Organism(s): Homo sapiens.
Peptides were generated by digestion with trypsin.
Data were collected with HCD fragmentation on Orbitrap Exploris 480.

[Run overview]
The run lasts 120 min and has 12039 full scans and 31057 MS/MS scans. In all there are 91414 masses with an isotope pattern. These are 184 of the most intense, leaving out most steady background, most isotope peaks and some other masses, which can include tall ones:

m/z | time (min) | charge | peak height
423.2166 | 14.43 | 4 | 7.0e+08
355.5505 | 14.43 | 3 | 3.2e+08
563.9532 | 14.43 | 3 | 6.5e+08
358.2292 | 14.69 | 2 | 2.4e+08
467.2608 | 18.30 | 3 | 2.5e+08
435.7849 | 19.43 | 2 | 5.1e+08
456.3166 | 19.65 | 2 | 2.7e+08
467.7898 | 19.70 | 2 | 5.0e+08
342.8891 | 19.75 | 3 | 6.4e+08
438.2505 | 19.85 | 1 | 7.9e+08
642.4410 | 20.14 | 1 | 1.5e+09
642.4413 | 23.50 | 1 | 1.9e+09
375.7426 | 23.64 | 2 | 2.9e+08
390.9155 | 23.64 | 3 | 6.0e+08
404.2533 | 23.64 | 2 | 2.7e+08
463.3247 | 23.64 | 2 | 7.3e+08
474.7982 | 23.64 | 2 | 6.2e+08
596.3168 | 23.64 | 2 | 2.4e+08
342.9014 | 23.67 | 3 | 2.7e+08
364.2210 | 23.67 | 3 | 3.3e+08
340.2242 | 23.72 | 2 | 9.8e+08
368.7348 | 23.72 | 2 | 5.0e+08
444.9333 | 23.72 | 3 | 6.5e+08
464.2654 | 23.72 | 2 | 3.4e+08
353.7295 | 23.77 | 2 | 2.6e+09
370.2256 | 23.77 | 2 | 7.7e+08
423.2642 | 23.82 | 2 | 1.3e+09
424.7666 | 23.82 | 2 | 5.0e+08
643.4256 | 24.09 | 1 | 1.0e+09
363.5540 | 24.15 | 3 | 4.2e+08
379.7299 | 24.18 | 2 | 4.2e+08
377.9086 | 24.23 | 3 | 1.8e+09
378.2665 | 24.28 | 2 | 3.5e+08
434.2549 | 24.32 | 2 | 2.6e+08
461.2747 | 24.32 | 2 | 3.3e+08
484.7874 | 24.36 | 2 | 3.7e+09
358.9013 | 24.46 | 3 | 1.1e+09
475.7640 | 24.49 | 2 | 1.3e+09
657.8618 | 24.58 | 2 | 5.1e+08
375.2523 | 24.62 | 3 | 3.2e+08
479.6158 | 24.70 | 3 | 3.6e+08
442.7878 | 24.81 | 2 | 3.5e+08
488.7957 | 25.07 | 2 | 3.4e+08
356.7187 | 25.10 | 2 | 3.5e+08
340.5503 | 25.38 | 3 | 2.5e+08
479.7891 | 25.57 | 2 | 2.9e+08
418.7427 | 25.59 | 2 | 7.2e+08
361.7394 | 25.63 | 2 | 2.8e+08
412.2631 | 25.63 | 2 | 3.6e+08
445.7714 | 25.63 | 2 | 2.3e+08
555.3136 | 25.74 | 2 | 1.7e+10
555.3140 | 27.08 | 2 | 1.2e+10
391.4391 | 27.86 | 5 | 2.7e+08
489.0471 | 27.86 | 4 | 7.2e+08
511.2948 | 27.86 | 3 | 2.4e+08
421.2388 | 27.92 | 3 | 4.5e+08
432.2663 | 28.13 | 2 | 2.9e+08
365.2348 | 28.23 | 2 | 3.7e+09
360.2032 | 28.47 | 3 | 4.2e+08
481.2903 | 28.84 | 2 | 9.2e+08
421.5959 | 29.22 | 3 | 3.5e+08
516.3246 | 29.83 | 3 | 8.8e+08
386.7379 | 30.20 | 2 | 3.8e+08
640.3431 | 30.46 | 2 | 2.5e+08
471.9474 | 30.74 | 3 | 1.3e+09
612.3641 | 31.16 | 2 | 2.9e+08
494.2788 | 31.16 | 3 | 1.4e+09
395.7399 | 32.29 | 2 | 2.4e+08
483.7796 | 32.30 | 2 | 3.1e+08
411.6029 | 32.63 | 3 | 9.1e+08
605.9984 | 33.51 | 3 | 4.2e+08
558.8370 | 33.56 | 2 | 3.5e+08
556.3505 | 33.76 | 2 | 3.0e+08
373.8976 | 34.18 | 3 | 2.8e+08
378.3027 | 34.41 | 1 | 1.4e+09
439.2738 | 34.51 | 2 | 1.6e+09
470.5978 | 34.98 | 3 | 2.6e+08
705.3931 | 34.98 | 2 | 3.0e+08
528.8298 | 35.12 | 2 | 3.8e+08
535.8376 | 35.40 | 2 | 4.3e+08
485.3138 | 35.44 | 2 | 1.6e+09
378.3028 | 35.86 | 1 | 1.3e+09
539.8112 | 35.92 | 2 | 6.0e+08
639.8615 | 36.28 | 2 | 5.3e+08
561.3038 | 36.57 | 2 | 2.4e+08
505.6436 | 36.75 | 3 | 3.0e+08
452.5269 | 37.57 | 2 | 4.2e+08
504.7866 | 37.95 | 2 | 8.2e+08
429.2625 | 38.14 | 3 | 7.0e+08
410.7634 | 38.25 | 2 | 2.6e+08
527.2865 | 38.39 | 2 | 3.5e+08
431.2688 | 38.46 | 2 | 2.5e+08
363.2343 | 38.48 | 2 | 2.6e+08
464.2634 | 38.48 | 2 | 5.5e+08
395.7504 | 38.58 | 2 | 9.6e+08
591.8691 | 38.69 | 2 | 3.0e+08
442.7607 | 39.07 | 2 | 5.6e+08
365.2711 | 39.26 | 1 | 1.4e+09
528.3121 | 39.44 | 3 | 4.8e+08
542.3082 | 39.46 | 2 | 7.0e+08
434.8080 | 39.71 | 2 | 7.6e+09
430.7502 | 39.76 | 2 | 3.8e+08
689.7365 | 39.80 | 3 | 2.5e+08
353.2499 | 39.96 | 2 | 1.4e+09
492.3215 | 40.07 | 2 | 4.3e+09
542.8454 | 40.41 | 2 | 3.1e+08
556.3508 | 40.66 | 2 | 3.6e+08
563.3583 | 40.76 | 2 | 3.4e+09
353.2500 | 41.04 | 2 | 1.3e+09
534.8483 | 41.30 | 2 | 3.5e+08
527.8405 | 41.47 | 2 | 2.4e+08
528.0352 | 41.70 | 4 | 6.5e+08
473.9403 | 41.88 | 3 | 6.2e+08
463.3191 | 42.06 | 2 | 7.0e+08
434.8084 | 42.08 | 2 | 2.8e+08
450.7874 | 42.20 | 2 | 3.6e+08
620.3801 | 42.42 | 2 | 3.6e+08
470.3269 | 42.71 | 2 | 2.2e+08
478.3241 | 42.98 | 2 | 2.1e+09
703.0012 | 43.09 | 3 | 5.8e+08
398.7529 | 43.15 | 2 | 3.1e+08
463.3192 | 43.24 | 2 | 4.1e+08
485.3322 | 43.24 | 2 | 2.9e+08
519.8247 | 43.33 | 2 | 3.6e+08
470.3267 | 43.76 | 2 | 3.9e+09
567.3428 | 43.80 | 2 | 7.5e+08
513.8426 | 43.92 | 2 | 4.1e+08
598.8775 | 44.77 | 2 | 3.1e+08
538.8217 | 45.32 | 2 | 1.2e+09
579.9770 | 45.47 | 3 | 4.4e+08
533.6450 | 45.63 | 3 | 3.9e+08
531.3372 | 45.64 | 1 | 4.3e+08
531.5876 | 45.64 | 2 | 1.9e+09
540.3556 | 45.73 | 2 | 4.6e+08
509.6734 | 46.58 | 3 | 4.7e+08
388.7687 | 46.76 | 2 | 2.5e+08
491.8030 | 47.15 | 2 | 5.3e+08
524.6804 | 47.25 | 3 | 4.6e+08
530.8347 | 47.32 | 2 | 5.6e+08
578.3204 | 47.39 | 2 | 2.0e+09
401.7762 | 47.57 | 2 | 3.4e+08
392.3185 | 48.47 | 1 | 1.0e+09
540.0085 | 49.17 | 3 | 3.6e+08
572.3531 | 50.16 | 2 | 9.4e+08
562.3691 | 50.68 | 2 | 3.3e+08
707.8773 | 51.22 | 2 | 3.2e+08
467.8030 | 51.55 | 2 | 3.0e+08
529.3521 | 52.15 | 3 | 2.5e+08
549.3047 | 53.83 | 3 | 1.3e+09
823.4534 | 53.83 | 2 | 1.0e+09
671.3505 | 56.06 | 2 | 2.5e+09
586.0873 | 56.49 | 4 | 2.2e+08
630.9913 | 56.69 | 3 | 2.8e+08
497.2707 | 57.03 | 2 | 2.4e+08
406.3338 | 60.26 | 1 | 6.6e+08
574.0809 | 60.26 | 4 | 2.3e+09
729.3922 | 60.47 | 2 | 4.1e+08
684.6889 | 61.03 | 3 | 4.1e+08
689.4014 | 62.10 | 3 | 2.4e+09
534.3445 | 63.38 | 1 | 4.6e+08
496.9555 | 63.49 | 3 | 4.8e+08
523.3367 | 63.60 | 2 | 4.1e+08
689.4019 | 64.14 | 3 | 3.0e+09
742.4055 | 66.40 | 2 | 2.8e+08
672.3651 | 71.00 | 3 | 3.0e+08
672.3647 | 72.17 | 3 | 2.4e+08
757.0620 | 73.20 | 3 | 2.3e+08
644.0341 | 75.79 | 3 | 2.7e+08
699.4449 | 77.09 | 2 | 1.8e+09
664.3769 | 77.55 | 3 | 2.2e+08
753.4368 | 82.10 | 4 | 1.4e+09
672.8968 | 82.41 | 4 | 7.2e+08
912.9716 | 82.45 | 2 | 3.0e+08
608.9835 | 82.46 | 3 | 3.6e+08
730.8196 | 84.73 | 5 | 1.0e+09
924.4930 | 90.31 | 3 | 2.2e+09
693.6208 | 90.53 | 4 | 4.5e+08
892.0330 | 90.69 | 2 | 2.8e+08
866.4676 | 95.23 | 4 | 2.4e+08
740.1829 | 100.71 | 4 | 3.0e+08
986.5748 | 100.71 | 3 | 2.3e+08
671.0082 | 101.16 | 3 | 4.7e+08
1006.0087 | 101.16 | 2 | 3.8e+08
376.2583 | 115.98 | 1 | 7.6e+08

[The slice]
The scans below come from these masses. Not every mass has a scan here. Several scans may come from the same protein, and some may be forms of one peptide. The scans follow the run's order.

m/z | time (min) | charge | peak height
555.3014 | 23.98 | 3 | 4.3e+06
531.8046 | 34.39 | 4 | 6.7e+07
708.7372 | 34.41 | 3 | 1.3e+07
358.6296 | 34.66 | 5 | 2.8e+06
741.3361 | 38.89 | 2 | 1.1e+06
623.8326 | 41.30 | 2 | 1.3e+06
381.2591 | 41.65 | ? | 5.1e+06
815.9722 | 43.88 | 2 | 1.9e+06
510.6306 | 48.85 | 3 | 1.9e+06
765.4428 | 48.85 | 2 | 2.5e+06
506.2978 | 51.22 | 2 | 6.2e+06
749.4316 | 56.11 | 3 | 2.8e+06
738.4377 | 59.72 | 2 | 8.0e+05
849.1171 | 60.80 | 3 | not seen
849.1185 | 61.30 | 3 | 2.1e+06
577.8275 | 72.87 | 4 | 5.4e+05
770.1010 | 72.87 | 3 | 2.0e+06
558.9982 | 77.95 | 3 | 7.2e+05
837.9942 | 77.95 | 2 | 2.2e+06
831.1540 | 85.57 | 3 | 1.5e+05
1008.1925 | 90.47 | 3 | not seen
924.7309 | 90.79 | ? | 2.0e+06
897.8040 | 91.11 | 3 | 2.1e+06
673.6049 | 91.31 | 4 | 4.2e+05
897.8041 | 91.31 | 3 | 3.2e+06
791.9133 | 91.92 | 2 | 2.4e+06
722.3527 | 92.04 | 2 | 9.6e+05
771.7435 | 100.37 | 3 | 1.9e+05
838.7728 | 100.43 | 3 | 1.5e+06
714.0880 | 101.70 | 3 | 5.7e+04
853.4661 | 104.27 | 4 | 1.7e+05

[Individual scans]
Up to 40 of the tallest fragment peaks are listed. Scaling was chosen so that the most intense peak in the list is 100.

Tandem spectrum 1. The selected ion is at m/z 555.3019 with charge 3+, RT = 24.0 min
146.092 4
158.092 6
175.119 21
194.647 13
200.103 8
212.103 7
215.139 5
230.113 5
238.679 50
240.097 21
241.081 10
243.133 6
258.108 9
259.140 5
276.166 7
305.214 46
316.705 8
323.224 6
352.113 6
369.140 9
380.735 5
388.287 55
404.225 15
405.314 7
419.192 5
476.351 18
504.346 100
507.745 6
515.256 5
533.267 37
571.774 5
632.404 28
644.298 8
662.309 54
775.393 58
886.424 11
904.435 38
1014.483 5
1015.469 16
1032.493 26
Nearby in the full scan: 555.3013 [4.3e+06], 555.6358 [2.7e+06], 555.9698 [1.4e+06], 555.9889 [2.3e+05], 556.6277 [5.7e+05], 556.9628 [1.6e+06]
Interpretation: K(+304.21)AQQELEEQTR [0.65]; or (+304.21)-KAQQELEEQTR [0.35]
Interpreted peaks (top candidate): 158.092 y1-NH3, 175.119 y1, 200.103 int(AQ), 212.103 int(QT-H2O), 215.139 int(EL-CO), 230.113 int(QT), 240.097 int(QE-H2O), 243.133 int(EL), 258.108 int(QE), 259.140 y2-NH3, 276.166 y2, 305.214 intact tag, 316.705 b3++, 380.735 b4++, 404.225 y3, 405.314 a1, 476.351 a2, 504.346 b2, 507.745 y8-H2O++, 515.256 y4-H2O, 533.267 y4, 571.774 y9-H2O++, 632.404 b3, 644.298 y5-H2O, 662.309 y5, 775.393 y6, 886.424 y7-H2O, 904.435 y7, 1014.483 y8-H2O, 1015.469 y8-NH3, 1032.493 y8

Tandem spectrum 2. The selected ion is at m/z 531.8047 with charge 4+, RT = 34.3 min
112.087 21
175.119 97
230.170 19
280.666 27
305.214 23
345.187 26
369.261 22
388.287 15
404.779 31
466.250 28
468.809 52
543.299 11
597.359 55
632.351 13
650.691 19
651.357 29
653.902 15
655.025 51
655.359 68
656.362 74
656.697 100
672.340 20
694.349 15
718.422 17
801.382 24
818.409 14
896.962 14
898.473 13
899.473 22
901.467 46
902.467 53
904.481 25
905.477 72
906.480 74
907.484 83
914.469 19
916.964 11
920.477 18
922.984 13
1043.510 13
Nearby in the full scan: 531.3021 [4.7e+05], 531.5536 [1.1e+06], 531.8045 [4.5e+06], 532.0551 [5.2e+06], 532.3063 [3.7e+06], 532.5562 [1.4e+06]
Interpretation: (+304.21)-K(+304.21)AQQELEEQTRR [0.99]
Interpreted peaks: 112.087 imm(R-NH3), 175.119 y1, 280.666 y4++, 305.214 intact tag, 345.187 y5++, 369.261 b1++, 404.779 b2++, 466.250 y7++, 468.809 b3++, 543.299 y4-NH3, 597.359 b5++, 653.902 b6++, 672.340 y5-NH3, 694.349 y11++, 718.422 b7++, 801.382 y6-NH3, 818.409 y6, 914.469 y7-NH3, 1043.510 y8-NH3

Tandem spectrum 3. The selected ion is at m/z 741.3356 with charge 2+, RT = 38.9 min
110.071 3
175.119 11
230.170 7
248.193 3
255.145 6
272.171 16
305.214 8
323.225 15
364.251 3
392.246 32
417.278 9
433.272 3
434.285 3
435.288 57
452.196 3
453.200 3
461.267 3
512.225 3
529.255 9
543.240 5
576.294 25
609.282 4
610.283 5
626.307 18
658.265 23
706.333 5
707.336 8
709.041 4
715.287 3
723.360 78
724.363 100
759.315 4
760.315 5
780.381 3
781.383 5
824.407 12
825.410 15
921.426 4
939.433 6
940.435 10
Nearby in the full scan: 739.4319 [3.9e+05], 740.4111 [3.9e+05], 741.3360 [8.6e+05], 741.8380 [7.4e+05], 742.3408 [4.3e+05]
Interpretation: (+304.21)-SC(+47.98)DTPPPC(+57.02)PR [0.90]
Interpreted peaks: 175.119 y1, 255.145 y2-NH3, 272.171 y2, 305.214 intact tag, 364.251 a1, 392.246 b1, 452.196 int(PPPC(+57.02)), 512.225 y4-NH3, 529.255 y4, 543.240 b2, 609.282 y5-NH3, 626.307 y5, 658.265 b3, 706.333 y6-NH3, 723.360 y6, 759.315 b4, 824.407 y7, 921.426 y8-H2O, 939.433 y8

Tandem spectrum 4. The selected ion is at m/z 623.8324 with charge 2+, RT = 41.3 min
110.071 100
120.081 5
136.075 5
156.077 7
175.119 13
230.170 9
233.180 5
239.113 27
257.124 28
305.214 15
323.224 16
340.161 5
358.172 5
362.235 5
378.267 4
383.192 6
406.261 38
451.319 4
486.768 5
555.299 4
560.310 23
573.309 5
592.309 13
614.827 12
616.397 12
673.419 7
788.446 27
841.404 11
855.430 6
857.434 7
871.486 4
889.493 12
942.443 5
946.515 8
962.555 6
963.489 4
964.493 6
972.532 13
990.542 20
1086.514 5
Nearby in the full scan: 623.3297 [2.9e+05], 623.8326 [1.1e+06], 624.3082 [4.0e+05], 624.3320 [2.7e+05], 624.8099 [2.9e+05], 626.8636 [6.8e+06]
Interpretation: (+304.21)-TPLGDTTHT [0.99]
Interpreted peaks: 110.071 imm(H), 239.113 y2-H2O, 257.124 y2, 305.214 intact tag, 340.161 y3-H2O, 358.172 y3, 378.267 a1, 383.192 int(PLGD), 406.261 b1, 555.299 b8-H2O++, 614.827 p-H2O++, 616.397 b3, 673.419 b4, 788.446 b5, 841.404 y8, 871.486 b6-H2O, 889.493 b6, 972.532 b7-H2O, 990.542 b7

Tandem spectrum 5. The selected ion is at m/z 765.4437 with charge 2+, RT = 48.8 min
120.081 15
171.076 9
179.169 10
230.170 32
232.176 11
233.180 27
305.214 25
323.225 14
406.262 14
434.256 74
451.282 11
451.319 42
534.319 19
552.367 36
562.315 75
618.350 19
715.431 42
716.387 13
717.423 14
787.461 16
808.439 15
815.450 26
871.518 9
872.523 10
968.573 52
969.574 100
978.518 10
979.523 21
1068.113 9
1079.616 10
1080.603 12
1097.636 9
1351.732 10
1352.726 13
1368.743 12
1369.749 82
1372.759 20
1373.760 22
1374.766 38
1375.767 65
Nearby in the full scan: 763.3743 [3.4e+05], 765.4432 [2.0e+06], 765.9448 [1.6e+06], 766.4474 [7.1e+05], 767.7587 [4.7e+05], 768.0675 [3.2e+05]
Interpretation: (+304.21)-EQPGVYTK(+304.21) [0.99]
Interpreted peaks: 305.214 intact tag, 406.262 a1, 434.256 b1, 451.319 y1, 534.319 a2, 552.367 y2, 562.315 b2, 715.431 y3, 716.387 b4, 787.461 a5, 815.450 b5, 871.518 y5, 968.573 y6, 978.518 b6

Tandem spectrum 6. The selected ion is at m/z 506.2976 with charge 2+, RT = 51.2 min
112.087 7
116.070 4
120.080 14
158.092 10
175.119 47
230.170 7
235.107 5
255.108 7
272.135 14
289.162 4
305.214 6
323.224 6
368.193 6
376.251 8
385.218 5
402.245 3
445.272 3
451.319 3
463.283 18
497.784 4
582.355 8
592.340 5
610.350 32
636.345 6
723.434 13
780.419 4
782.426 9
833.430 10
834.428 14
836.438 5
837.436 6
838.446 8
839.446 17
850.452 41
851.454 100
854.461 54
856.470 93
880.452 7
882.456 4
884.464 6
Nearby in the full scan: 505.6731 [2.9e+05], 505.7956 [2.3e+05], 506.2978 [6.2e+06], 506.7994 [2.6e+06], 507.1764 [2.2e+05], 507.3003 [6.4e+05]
Interpretation: (+304.21)-ASFLGGR [0.98]
Interpreted peaks: 112.087 imm(R-NH3), 120.080 imm(F), 158.092 y1-NH3, 175.119 y1, 272.135 y3-NH3, 289.162 y3, 305.214 intact tag, 376.251 b1, 385.218 y4-NH3, 402.245 y4, 445.272 b2-H2O, 463.283 b2, 497.784 p-NH3++, 582.355 a3, 592.340 b3-H2O, 610.350 b3, 636.345 y6, 723.434 b4

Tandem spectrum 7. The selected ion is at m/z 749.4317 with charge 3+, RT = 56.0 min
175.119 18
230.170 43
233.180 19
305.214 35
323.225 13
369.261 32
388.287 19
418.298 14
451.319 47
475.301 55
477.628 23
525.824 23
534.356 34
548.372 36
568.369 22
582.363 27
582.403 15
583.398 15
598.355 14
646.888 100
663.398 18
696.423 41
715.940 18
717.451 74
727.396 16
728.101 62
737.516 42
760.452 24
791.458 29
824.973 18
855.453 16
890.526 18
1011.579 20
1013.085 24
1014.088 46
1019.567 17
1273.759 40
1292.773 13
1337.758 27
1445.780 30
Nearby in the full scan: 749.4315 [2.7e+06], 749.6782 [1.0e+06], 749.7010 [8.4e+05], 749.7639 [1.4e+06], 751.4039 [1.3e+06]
Interpretation: (+304.21)-K(+304.21)PDTIEVQQ(+0.98)M(+15.99)K(+304.21) [0.99]
Interpreted peaks: 305.214 intact tag, 369.261 b1++, 451.319 y1, 475.301 b3++, 525.824 b4++, 534.356 y2-CH4SO, 582.363 b5++, 598.355 y2, 646.888 b6++, 663.398 y3-CH4SO, 696.423 b7++, 727.396 y3, 728.101 p-CH4SO+++, 737.516 b1, 760.452 b8++, 791.458 y4-CH4SO, 824.973 b9++, 855.453 y4, 890.526 y5-CH4SO, 1019.567 y6-CH4SO, 1292.773 b6, 1445.780 y10-CH4SO

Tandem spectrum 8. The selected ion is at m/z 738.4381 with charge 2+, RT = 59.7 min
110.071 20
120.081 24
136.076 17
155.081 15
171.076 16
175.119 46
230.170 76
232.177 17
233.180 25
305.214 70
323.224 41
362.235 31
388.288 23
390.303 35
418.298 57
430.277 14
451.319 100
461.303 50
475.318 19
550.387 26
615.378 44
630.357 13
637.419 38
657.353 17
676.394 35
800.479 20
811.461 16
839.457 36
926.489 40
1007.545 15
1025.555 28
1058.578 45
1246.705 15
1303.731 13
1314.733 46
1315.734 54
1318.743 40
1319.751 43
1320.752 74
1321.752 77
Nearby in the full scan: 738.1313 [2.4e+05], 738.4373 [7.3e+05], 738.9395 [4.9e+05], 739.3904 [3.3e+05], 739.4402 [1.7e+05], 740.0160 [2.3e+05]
Interpretation: (+304.21)-IGSNYSVK(+304.21) [0.99]
Interpreted peaks: 136.076 imm(Y), 305.214 intact tag, 390.303 a1, 418.298 b1, 451.319 y1, 475.318 b2, 550.387 y2, 637.419 y3, 676.394 b4, 800.479 y4, 811.461 a5, 839.457 b5, 926.489 b6, 1007.545 b7-H2O, 1025.555 b7, 1058.578 y7

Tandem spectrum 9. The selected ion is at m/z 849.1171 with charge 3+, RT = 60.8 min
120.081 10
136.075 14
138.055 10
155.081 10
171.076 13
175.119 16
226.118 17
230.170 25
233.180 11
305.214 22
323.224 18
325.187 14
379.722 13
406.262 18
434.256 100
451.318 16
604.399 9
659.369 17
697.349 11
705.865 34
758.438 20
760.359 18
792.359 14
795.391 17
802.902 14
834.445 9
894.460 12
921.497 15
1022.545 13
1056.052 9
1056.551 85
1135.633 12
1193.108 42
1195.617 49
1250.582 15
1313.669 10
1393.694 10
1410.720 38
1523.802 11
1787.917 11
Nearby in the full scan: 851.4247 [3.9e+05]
Interpretation: (+304.21)-EPQVYTLPPSREEM(+31.99)TK(+304.21) [0.85]; or anything else [0.15]
Interpreted peaks: 136.075 imm(Y), 226.118 int(PQ), 305.214 intact tag, 325.187 int(PQV), 406.262 a1, 434.256 b1, 451.318 y1, 659.369 b3, 697.349 y9-NH3++, 705.865 y9++, 758.438 b4, 894.460 y12++, 921.497 b5, 1022.545 b6, 1056.551 y15++, 1135.633 b7, 1313.669 y8, 1393.694 y9-NH3, 1410.720 y9, 1523.802 y10, 1787.917 y12

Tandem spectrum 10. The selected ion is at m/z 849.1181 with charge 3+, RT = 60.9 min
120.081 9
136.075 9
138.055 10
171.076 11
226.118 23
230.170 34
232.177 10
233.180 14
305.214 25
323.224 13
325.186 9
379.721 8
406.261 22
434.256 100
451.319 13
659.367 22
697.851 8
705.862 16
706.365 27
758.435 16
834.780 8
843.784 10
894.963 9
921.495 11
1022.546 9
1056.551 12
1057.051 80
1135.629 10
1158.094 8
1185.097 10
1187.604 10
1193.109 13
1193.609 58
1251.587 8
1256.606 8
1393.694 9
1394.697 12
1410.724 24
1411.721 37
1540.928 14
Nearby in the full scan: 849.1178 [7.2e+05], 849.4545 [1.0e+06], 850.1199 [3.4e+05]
Interpretation: (+304.21)-EPQVYTLPPSREEM(+31.99)TK(+304.21) [0.40]; or anything else [0.60]
Interpreted peaks: 136.075 imm(Y), 305.214 intact tag, 325.186 int(PQV), 406.261 a1, 434.256 b1, 451.319 y1, 659.367 b3, 705.862 y9++, 706.365 y9++ M+1, 758.435 b4, 921.495 b5, 1022.546 b6, 1056.551 y15++, 1135.629 b7, 1393.694 y9-NH3, 1394.697 y9-NH3 M+1, 1410.724 y9, 1411.721 y9 M+1

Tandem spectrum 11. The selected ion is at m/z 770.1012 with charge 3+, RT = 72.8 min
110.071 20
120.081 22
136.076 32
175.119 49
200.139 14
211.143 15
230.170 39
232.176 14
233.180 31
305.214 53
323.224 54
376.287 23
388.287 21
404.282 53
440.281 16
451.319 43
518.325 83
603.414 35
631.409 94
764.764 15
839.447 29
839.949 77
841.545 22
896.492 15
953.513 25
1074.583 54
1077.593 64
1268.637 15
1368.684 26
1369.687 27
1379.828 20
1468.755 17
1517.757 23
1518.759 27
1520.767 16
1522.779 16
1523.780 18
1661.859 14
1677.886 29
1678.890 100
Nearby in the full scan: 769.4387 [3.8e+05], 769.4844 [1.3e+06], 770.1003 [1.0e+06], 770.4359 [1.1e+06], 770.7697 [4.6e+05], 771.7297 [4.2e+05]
Interpretation: (+304.21)-VNIPLVTNEEC(+57.02)QK(+304.21)R [0.90]
Interpreted peaks: 175.119 y1, 305.214 intact tag, 376.287 a1, 404.282 b1, 518.325 b2, 603.414 a3, 631.409 b3, 839.447 y11++, 841.545 b5, 1368.684 y8, 1369.687 y8 M+1, 1677.886 y11

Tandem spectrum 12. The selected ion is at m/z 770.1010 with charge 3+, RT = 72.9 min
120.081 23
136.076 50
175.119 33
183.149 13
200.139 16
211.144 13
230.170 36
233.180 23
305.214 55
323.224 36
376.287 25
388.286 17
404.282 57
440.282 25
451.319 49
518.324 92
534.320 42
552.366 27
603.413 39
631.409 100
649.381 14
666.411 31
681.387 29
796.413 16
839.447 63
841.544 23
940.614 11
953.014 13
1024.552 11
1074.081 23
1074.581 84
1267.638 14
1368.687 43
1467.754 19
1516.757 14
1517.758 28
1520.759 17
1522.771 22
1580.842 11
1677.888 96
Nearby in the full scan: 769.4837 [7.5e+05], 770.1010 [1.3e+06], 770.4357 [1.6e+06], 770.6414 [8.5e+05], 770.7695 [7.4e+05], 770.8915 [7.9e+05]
The same precursor as scan 11 and at about the same time. Recurring here: scan 11's b1, b2, b3, b5, y1, y8, y11 and y11++.
Interpretation: (+304.21)-VNIPLVTNEEC(+57.02)QK(+304.21)R [0.99]
Interpreted peaks: 175.119 y1, 183.149 int(IP-CO), 211.144 int(IP), 305.214 intact tag, 376.287 a1, 404.282 b1, 518.324 b2, 603.413 a3, 631.409 b3, 839.447 y11++, 841.544 b5, 940.614 b6, 953.014 y13++, 1024.552 y5, 1267.638 y7, 1368.687 y8, 1467.754 y9, 1580.842 y10, 1677.888 y11

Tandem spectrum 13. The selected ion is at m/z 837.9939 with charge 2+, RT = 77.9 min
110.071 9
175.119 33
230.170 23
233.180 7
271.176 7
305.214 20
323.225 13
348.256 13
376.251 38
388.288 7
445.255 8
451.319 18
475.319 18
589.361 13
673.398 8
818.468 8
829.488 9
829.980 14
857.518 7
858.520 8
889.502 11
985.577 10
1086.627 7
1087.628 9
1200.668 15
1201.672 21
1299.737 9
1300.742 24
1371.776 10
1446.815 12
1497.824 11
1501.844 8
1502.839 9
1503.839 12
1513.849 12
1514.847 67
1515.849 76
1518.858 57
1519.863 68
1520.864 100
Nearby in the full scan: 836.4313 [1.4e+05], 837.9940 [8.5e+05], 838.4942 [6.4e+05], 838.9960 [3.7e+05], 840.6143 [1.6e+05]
Interpretation: (+304.21)-AVNTQALSGAGILR [0.99]
Interpreted peaks: 175.119 y1, 271.176 y2-NH3, 305.214 intact tag, 348.256 a1, 376.251 b1, 475.319 b2, 589.361 b3, 673.398 y7, 818.468 b5, 857.518 y9, 858.520 y9 M+1, 889.502 b6, 985.577 y10, 1086.627 y11, 1087.628 y11 M+1, 1200.668 y12, 1201.672 y12 M+1, 1299.737 y13

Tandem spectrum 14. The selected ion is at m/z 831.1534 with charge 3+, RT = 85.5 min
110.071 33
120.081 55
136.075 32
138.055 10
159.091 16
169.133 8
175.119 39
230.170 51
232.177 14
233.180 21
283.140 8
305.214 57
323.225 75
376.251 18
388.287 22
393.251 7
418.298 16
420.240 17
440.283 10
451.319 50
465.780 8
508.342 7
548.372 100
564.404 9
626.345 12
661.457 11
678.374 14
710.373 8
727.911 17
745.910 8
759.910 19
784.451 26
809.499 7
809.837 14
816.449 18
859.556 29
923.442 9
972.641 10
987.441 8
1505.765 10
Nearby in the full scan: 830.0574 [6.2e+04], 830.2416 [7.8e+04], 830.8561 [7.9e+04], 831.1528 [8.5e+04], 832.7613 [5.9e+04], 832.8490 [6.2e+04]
Interpretation: (+304.21)-DFSM(+15.99)ADK(+304.21)VLPTIPK(+304.21) at M+1 [0.99]
Interpreted peaks: 120.081 imm(F), 305.214 intact tag, 420.240 b1, 451.319 y1, 548.372 y2, 626.345 a3, 661.457 y3, 710.373 b7++, 759.910 b8++, 816.449 b9++, 859.556 y5, 923.442 b6-CH4SO, 972.641 y6, 987.441 b6

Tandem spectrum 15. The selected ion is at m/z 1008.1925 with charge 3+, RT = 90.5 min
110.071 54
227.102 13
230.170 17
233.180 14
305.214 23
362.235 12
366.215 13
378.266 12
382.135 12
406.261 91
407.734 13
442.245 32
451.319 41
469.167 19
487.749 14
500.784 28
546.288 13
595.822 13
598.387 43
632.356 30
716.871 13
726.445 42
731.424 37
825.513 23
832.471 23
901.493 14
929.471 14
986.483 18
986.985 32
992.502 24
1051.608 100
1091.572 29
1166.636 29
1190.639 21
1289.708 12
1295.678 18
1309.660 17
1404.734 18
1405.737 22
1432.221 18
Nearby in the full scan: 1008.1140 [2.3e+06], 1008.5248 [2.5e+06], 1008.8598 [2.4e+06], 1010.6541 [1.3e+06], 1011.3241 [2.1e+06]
Interpretation: (+304.21)-TPEVTC(+57.02)VVVDVSHEDPEVQFK(+304.21) [0.99]
Interpreted peaks: 110.071 imm(H), 227.102 int(PE), 305.214 intact tag, 378.266 a1, 382.135 int(HED), 406.261 b1, 451.319 y1, 469.167 int(SHED), 598.387 y2, 632.356 b3, 716.871 y9++, 726.445 y3, 731.424 b4, 825.513 y4, 832.471 b5, 986.483 b15++, 986.985 b15++ M+1, 992.502 b6, 1051.608 y6, 1091.572 b7, 1166.636 y7, 1190.639 b8, 1289.708 b9, 1295.678 y8, 1404.734 b10, 1405.737 b10 M+1

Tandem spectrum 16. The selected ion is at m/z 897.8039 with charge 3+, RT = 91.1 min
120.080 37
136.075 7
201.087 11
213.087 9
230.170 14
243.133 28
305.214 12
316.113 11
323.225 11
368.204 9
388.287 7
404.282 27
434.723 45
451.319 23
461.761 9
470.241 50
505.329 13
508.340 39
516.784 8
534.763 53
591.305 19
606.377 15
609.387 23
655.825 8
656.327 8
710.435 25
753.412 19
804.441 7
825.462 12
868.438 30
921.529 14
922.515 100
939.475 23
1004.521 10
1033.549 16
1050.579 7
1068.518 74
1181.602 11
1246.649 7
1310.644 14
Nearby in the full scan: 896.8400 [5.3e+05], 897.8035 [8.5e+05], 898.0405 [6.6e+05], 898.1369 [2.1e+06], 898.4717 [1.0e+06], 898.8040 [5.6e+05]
Interpretation: (+304.21)-VTTM(+15.99)DAELEFAIQPN(+0.98)TTGK(+304.21) [0.99]
Interpreted peaks: 120.080 imm(F), 201.087 int(AE), 213.087 int(PN(+0.98)), 243.133 int(EL), 305.214 intact tag, 316.113 int(DAE), 404.282 b1, 451.319 y1, 461.761 y6++, 505.329 b2, 508.340 y2, 516.784 y7-H2O++, 606.377 b3, 609.387 y3, 710.435 y4, 753.412 b4, 804.441 b5-CH4SO, 825.462 y5, 868.438 b5, 922.515 y6, 939.475 b6, 1004.521 b7-CH4SO, 1033.549 y7-NH3, 1050.579 y7, 1068.518 b7, 1181.602 b8, 1246.649 b9-CH4SO, 1310.644 b9

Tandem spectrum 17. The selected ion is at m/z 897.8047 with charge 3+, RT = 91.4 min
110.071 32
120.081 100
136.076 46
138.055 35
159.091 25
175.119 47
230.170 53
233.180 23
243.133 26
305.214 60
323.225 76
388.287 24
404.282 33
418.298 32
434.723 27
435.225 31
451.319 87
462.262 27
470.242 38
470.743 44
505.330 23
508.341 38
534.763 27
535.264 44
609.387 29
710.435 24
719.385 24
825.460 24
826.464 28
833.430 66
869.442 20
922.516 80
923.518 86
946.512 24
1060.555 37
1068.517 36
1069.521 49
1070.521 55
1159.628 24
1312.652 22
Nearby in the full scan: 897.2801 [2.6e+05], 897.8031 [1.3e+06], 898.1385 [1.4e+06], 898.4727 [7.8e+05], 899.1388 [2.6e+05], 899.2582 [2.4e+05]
Same precursor as scan 16 and at about the same time. Recurring here: that scan's b2, b7, y1, y2, y3, y4, y5 and y6.
Interpretation: (+304.21)-VTTM(+15.99)DAELEFAIQPN(+0.98)TTGK(+304.21) [0.99]
Interpreted peaks: 120.081 imm(F), 305.214 intact tag, 404.282 b1, 451.319 y1, 505.330 b2, 508.341 y2, 609.387 y3, 710.435 y4, 825.460 y5, 922.516 y6, 923.518 y6 M+1, 1068.517 b7

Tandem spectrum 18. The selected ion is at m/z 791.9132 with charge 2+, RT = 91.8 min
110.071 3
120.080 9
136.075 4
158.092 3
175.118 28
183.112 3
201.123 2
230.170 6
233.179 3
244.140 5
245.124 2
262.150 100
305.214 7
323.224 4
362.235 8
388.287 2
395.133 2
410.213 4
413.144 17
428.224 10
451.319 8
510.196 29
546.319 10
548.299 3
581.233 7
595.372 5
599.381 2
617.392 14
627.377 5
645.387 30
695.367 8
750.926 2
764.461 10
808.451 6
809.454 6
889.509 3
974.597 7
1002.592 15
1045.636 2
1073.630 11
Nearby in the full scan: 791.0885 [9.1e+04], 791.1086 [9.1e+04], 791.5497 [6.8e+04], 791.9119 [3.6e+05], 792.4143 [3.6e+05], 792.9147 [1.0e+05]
Interpretation: (+304.21)-GPSVFPLAPC(+47.98)SR [0.90]
Interpreted peaks: 120.080 imm(F), 158.092 y1-NH3, 175.118 y1, 244.140 y2-H2O, 245.124 y2-NH3, 262.150 y2, 305.214 intact tag, 362.235 b1, 395.133 y3-H2O, 413.144 y3, 510.196 y4, 546.319 b3, 581.233 y5, 617.392 a4, 627.377 b4-H2O, 645.387 b4, 889.509 b6, 974.597 a7, 1002.592 b7, 1045.636 a8, 1073.630 b8

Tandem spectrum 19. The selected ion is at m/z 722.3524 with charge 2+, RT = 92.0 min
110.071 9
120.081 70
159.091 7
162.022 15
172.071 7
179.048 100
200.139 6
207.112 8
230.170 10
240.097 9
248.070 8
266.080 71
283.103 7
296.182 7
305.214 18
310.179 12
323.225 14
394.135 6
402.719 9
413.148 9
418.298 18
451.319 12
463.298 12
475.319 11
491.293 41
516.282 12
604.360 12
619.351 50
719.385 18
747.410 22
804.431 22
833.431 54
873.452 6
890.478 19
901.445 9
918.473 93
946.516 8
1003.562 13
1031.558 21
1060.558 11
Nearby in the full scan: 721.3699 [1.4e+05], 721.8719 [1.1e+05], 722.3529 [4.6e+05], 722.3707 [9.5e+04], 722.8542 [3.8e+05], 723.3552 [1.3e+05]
Interpretation: (+304.21)-WQQGNIFSC(+57.02) [0.99]
Interpreted peaks: 120.081 imm(F), 159.091 imm(W), 172.071 int(GN), 179.048 y1, 248.070 y2-H2O, 266.080 y2, 305.214 intact tag, 413.148 y3, 463.298 a1, 491.293 b1, 619.351 b2, 747.410 b3, 804.431 b4, 890.478 a5, 901.445 b5-NH3, 918.473 b5, 1003.562 a6, 1031.558 b6

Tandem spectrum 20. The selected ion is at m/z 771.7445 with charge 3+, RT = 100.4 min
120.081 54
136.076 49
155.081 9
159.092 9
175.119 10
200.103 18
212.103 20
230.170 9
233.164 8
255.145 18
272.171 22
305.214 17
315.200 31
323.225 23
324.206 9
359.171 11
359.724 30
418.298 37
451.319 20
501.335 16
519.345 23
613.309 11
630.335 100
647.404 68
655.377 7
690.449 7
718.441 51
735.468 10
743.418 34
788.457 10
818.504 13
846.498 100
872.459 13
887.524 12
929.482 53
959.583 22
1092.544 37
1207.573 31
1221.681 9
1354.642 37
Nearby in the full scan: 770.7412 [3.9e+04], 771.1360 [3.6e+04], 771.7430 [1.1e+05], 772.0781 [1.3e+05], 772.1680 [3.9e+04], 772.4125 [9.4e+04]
Interpretation: (+304.21)-LTQAQIFDYGEIPNFPR [0.99]
Interpreted peaks: 120.081 imm(F), 136.076 imm(Y), 175.119 y1, 200.103 int(QA), 212.103 int(PN), 255.145 y2-NH3, 272.171 y2, 305.214 intact tag, 359.171 int(PNF), 418.298 b1, 501.335 b2-H2O, 519.345 b2, 613.309 y5-NH3, 630.335 y5, 647.404 b3, 690.449 a4, 718.441 b4, 743.418 y6, 818.504 a5, 846.498 b5, 872.459 y7, 929.482 y8, 959.583 b6, 1092.544 y9, 1207.573 y10, 1221.681 b8, 1354.642 y11

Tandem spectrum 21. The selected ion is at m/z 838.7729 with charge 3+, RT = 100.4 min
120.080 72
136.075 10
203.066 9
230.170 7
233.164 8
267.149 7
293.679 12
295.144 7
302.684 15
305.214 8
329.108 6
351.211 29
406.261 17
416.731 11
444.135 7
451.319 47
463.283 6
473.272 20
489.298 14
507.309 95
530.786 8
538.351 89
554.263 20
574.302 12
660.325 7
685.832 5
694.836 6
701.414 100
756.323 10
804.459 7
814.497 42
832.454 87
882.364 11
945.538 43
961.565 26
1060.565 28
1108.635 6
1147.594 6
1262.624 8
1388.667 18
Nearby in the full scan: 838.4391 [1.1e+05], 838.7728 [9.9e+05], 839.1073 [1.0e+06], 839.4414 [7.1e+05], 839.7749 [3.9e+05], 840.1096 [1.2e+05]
Interpretation: (+304.21)-TTPPMLDSDGSFFLYSK(+304.21) [0.99]
Interpreted peaks: 120.080 imm(F), 136.075 imm(Y), 203.066 int(DS), 267.149 int(FF-CO), 295.144 int(FF), 305.214 intact tag, 351.211 y3++, 406.261 b1, 451.319 y1, 489.298 b2-H2O, 507.309 b2, 538.351 y2, 554.263 int(PPMLD), 701.414 b4, 804.459 a5, 814.497 y4, 832.454 b5, 945.538 b6, 961.565 y5, 1060.565 b7, 1108.635 y6, 1147.594 b8, 1262.624 b9, 1388.667 b11-H2O

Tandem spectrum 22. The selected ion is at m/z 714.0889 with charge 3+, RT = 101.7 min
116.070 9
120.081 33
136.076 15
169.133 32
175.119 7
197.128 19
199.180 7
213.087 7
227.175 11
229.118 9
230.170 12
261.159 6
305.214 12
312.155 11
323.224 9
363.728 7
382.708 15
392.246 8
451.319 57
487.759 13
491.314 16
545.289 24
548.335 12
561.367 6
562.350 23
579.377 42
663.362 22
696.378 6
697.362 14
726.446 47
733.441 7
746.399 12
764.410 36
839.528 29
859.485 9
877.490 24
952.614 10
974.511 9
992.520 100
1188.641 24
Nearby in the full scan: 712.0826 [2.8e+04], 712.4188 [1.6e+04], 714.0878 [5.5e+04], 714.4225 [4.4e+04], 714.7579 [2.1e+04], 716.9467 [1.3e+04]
Interpretation: (+304.21)-SVGN(+0.98)TIDPVILFQK(+304.21) [0.99]
Interpreted peaks: 120.081 imm(F), 169.133 int(PV-CO), 197.128 int(PV), 199.180 int(IL-CO), 213.087 int(DP), 227.175 int(IL), 229.118 int(ID), 261.159 int(LF), 305.214 intact tag, 312.155 int(DPV), 363.728 y3++, 392.246 b1, 451.319 y1, 491.314 b2, 548.335 b3, 561.367 y2-H2O, 562.350 y2-NH3, 579.377 y2, 663.362 b4, 726.446 y3, 746.399 b5-H2O, 764.410 b5, 839.528 y4, 859.485 b6-H2O, 877.490 b6, 952.614 y5, 974.511 b7-H2O, 992.520 b7, 1188.641 b9

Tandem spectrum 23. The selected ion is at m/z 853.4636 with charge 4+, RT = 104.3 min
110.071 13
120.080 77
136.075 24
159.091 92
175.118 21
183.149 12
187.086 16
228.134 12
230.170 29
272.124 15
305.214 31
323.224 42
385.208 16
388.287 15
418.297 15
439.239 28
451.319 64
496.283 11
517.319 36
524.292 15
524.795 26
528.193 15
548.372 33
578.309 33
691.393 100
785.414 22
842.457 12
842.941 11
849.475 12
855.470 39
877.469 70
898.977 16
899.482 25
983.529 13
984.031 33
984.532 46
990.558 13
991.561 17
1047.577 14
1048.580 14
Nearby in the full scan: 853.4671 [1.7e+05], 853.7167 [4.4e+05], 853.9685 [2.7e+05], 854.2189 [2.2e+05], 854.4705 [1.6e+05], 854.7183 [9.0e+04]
Interpretation: (+304.21)-GSELWLGVDALGLNIYEQN(+0.98)DRLTPK(+304.21) [0.65]; or (+304.21)-GSELWLGVDALGLN(+0.98)IYEQNDRLTPK(+304.21) [0.15]; or (+304.21)-GSELWLGVDALGLNIYEQ(+0.98)NDRLTPK(+304.21) [0.05]; or anything else [0.15]
Interpreted peaks (top candidate): 136.075 imm(Y), 159.091 imm(W), 228.134 int(LN), 272.124 int(GVD), 305.214 intact tag, 385.208 int(LGVD), 451.319 y1, 517.319 y6++, 548.372 y2, 578.309 b3, 691.393 b4, 849.475 a5, 877.469 b5, 983.529 y14++, 990.558 b6, 1047.577 b7, 1048.580 b7 M+1

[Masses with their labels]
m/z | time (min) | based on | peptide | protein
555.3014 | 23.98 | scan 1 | K(+304.21)AQQELEEQTR (site uncertain) | MSN
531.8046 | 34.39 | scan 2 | (+304.21)-K(+304.21)AQQELEEQTRR | MSN
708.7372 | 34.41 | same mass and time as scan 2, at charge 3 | (+304.21)-K(+304.21)AQQELEEQTRR | MSN
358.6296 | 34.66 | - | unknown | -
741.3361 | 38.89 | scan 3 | (+304.21)-SC(+47.98)DTPPPC(+57.02)PR | IGHG3
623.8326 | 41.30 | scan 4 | (+304.21)-TPLGDTTHT | IGHG3
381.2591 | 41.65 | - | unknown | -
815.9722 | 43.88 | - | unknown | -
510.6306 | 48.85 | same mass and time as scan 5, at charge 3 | (+304.21)-EQPGVYTK(+304.21) | KLKB1
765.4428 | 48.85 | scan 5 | (+304.21)-EQPGVYTK(+304.21) | KLKB1
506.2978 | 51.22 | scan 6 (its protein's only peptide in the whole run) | (+304.21)-ASFLGGR | ABHD15 (rests on one peptide)
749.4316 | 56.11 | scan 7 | (+304.21)-K(+304.21)PDTIEVQQ(+0.98)M(+15.99)K(+304.21) | MSN (or a close relative)
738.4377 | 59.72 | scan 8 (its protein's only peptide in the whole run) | (+304.21)-IGSNYSVK(+304.21) | SQOR (rests on one peptide)
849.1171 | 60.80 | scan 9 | (+304.21)-EPQVYTLPPSREEM(+31.99)TK(+304.21) | IGHG3 (or a close relative)
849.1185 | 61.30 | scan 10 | (+304.21)-EPQVYTLPPSREEM(+31.99)TK(+304.21) (only a guess) | IGHG3 (or a close relative), if the peptide is right
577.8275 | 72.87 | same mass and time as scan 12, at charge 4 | (+304.21)-VNIPLVTNEEC(+57.02)QK(+304.21)R | KLKB1
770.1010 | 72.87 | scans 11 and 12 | (+304.21)-VNIPLVTNEEC(+57.02)QK(+304.21)R | KLKB1
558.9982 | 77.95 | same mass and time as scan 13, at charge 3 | (+304.21)-AVNTQALSGAGILR | SNX2
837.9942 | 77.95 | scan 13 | (+304.21)-AVNTQALSGAGILR | SNX2
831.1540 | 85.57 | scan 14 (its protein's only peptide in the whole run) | (+304.21)-DFSM(+15.99)ADK(+304.21)VLPTIPK(+304.21) at M+1 | COPB2 (rests on one peptide)
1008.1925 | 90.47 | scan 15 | (+304.21)-TPEVTC(+57.02)VVVDVSHEDPEVQFK(+304.21) | IGHG3
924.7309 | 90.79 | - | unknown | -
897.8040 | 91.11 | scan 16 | (+304.21)-VTTM(+15.99)DAELEFAIQPN(+0.98)TTGK(+304.21) | MSN (or a close relative)
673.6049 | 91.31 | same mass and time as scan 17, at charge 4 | (+304.21)-VTTM(+15.99)DAELEFAIQPN(+0.98)TTGK(+304.21) | MSN (or a close relative)
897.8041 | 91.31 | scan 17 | (+304.21)-VTTM(+15.99)DAELEFAIQPN(+0.98)TTGK(+304.21) | MSN (or a close relative)
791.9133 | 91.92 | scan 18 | (+304.21)-GPSVFPLAPC(+47.98)SR | IGHG3 (or a close relative)
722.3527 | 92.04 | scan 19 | (+304.21)-WQQGNIFSC(+57.02) | IGHG3
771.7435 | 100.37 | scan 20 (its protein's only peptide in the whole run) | (+304.21)-LTQAQIFDYGEIPNFPR | PNP (rests on one peptide)
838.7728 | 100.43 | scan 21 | (+304.21)-TTPPMLDSDGSFFLYSK(+304.21) | IGHG3 (or a close relative)
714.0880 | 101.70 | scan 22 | (+304.21)-SVGN(+0.98)TIDPVILFQK(+304.21) | MAP1B
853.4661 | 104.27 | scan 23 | (+304.21)-GSELWLGVDALGLNIYEQN(+0.98)DRLTPK(+304.21) (site uncertain) | MSN

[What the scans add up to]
- Scans 1, 2, 7, 16, 17 and 23: 5 peptides of Moesin (MSN, P26038). These scans cover residues 9-27, 213-237, 296-306 and 360-371 of its 577 residues. 2 of the peptides could also come from a close relative.
- Scans 3, 4, 9, 15, 18, 19 and 21: 7 peptides of Immunoglobulin heavy constant gamma 3 (IGHG3, P01860). These scans cover residues 5-16, 102-110, 119-128, 186-206, 275-290, 323-339 and 347-355 of its 446 residues. 3 of the peptides could also come from a close relative. Scan 10 may belong here too.
- Scans 5, 11 and 12: 2 peptides of Plasma kallikrein (KLKB1, P03952). These scans cover residues 538-551 and 606-613 of its 638 residues.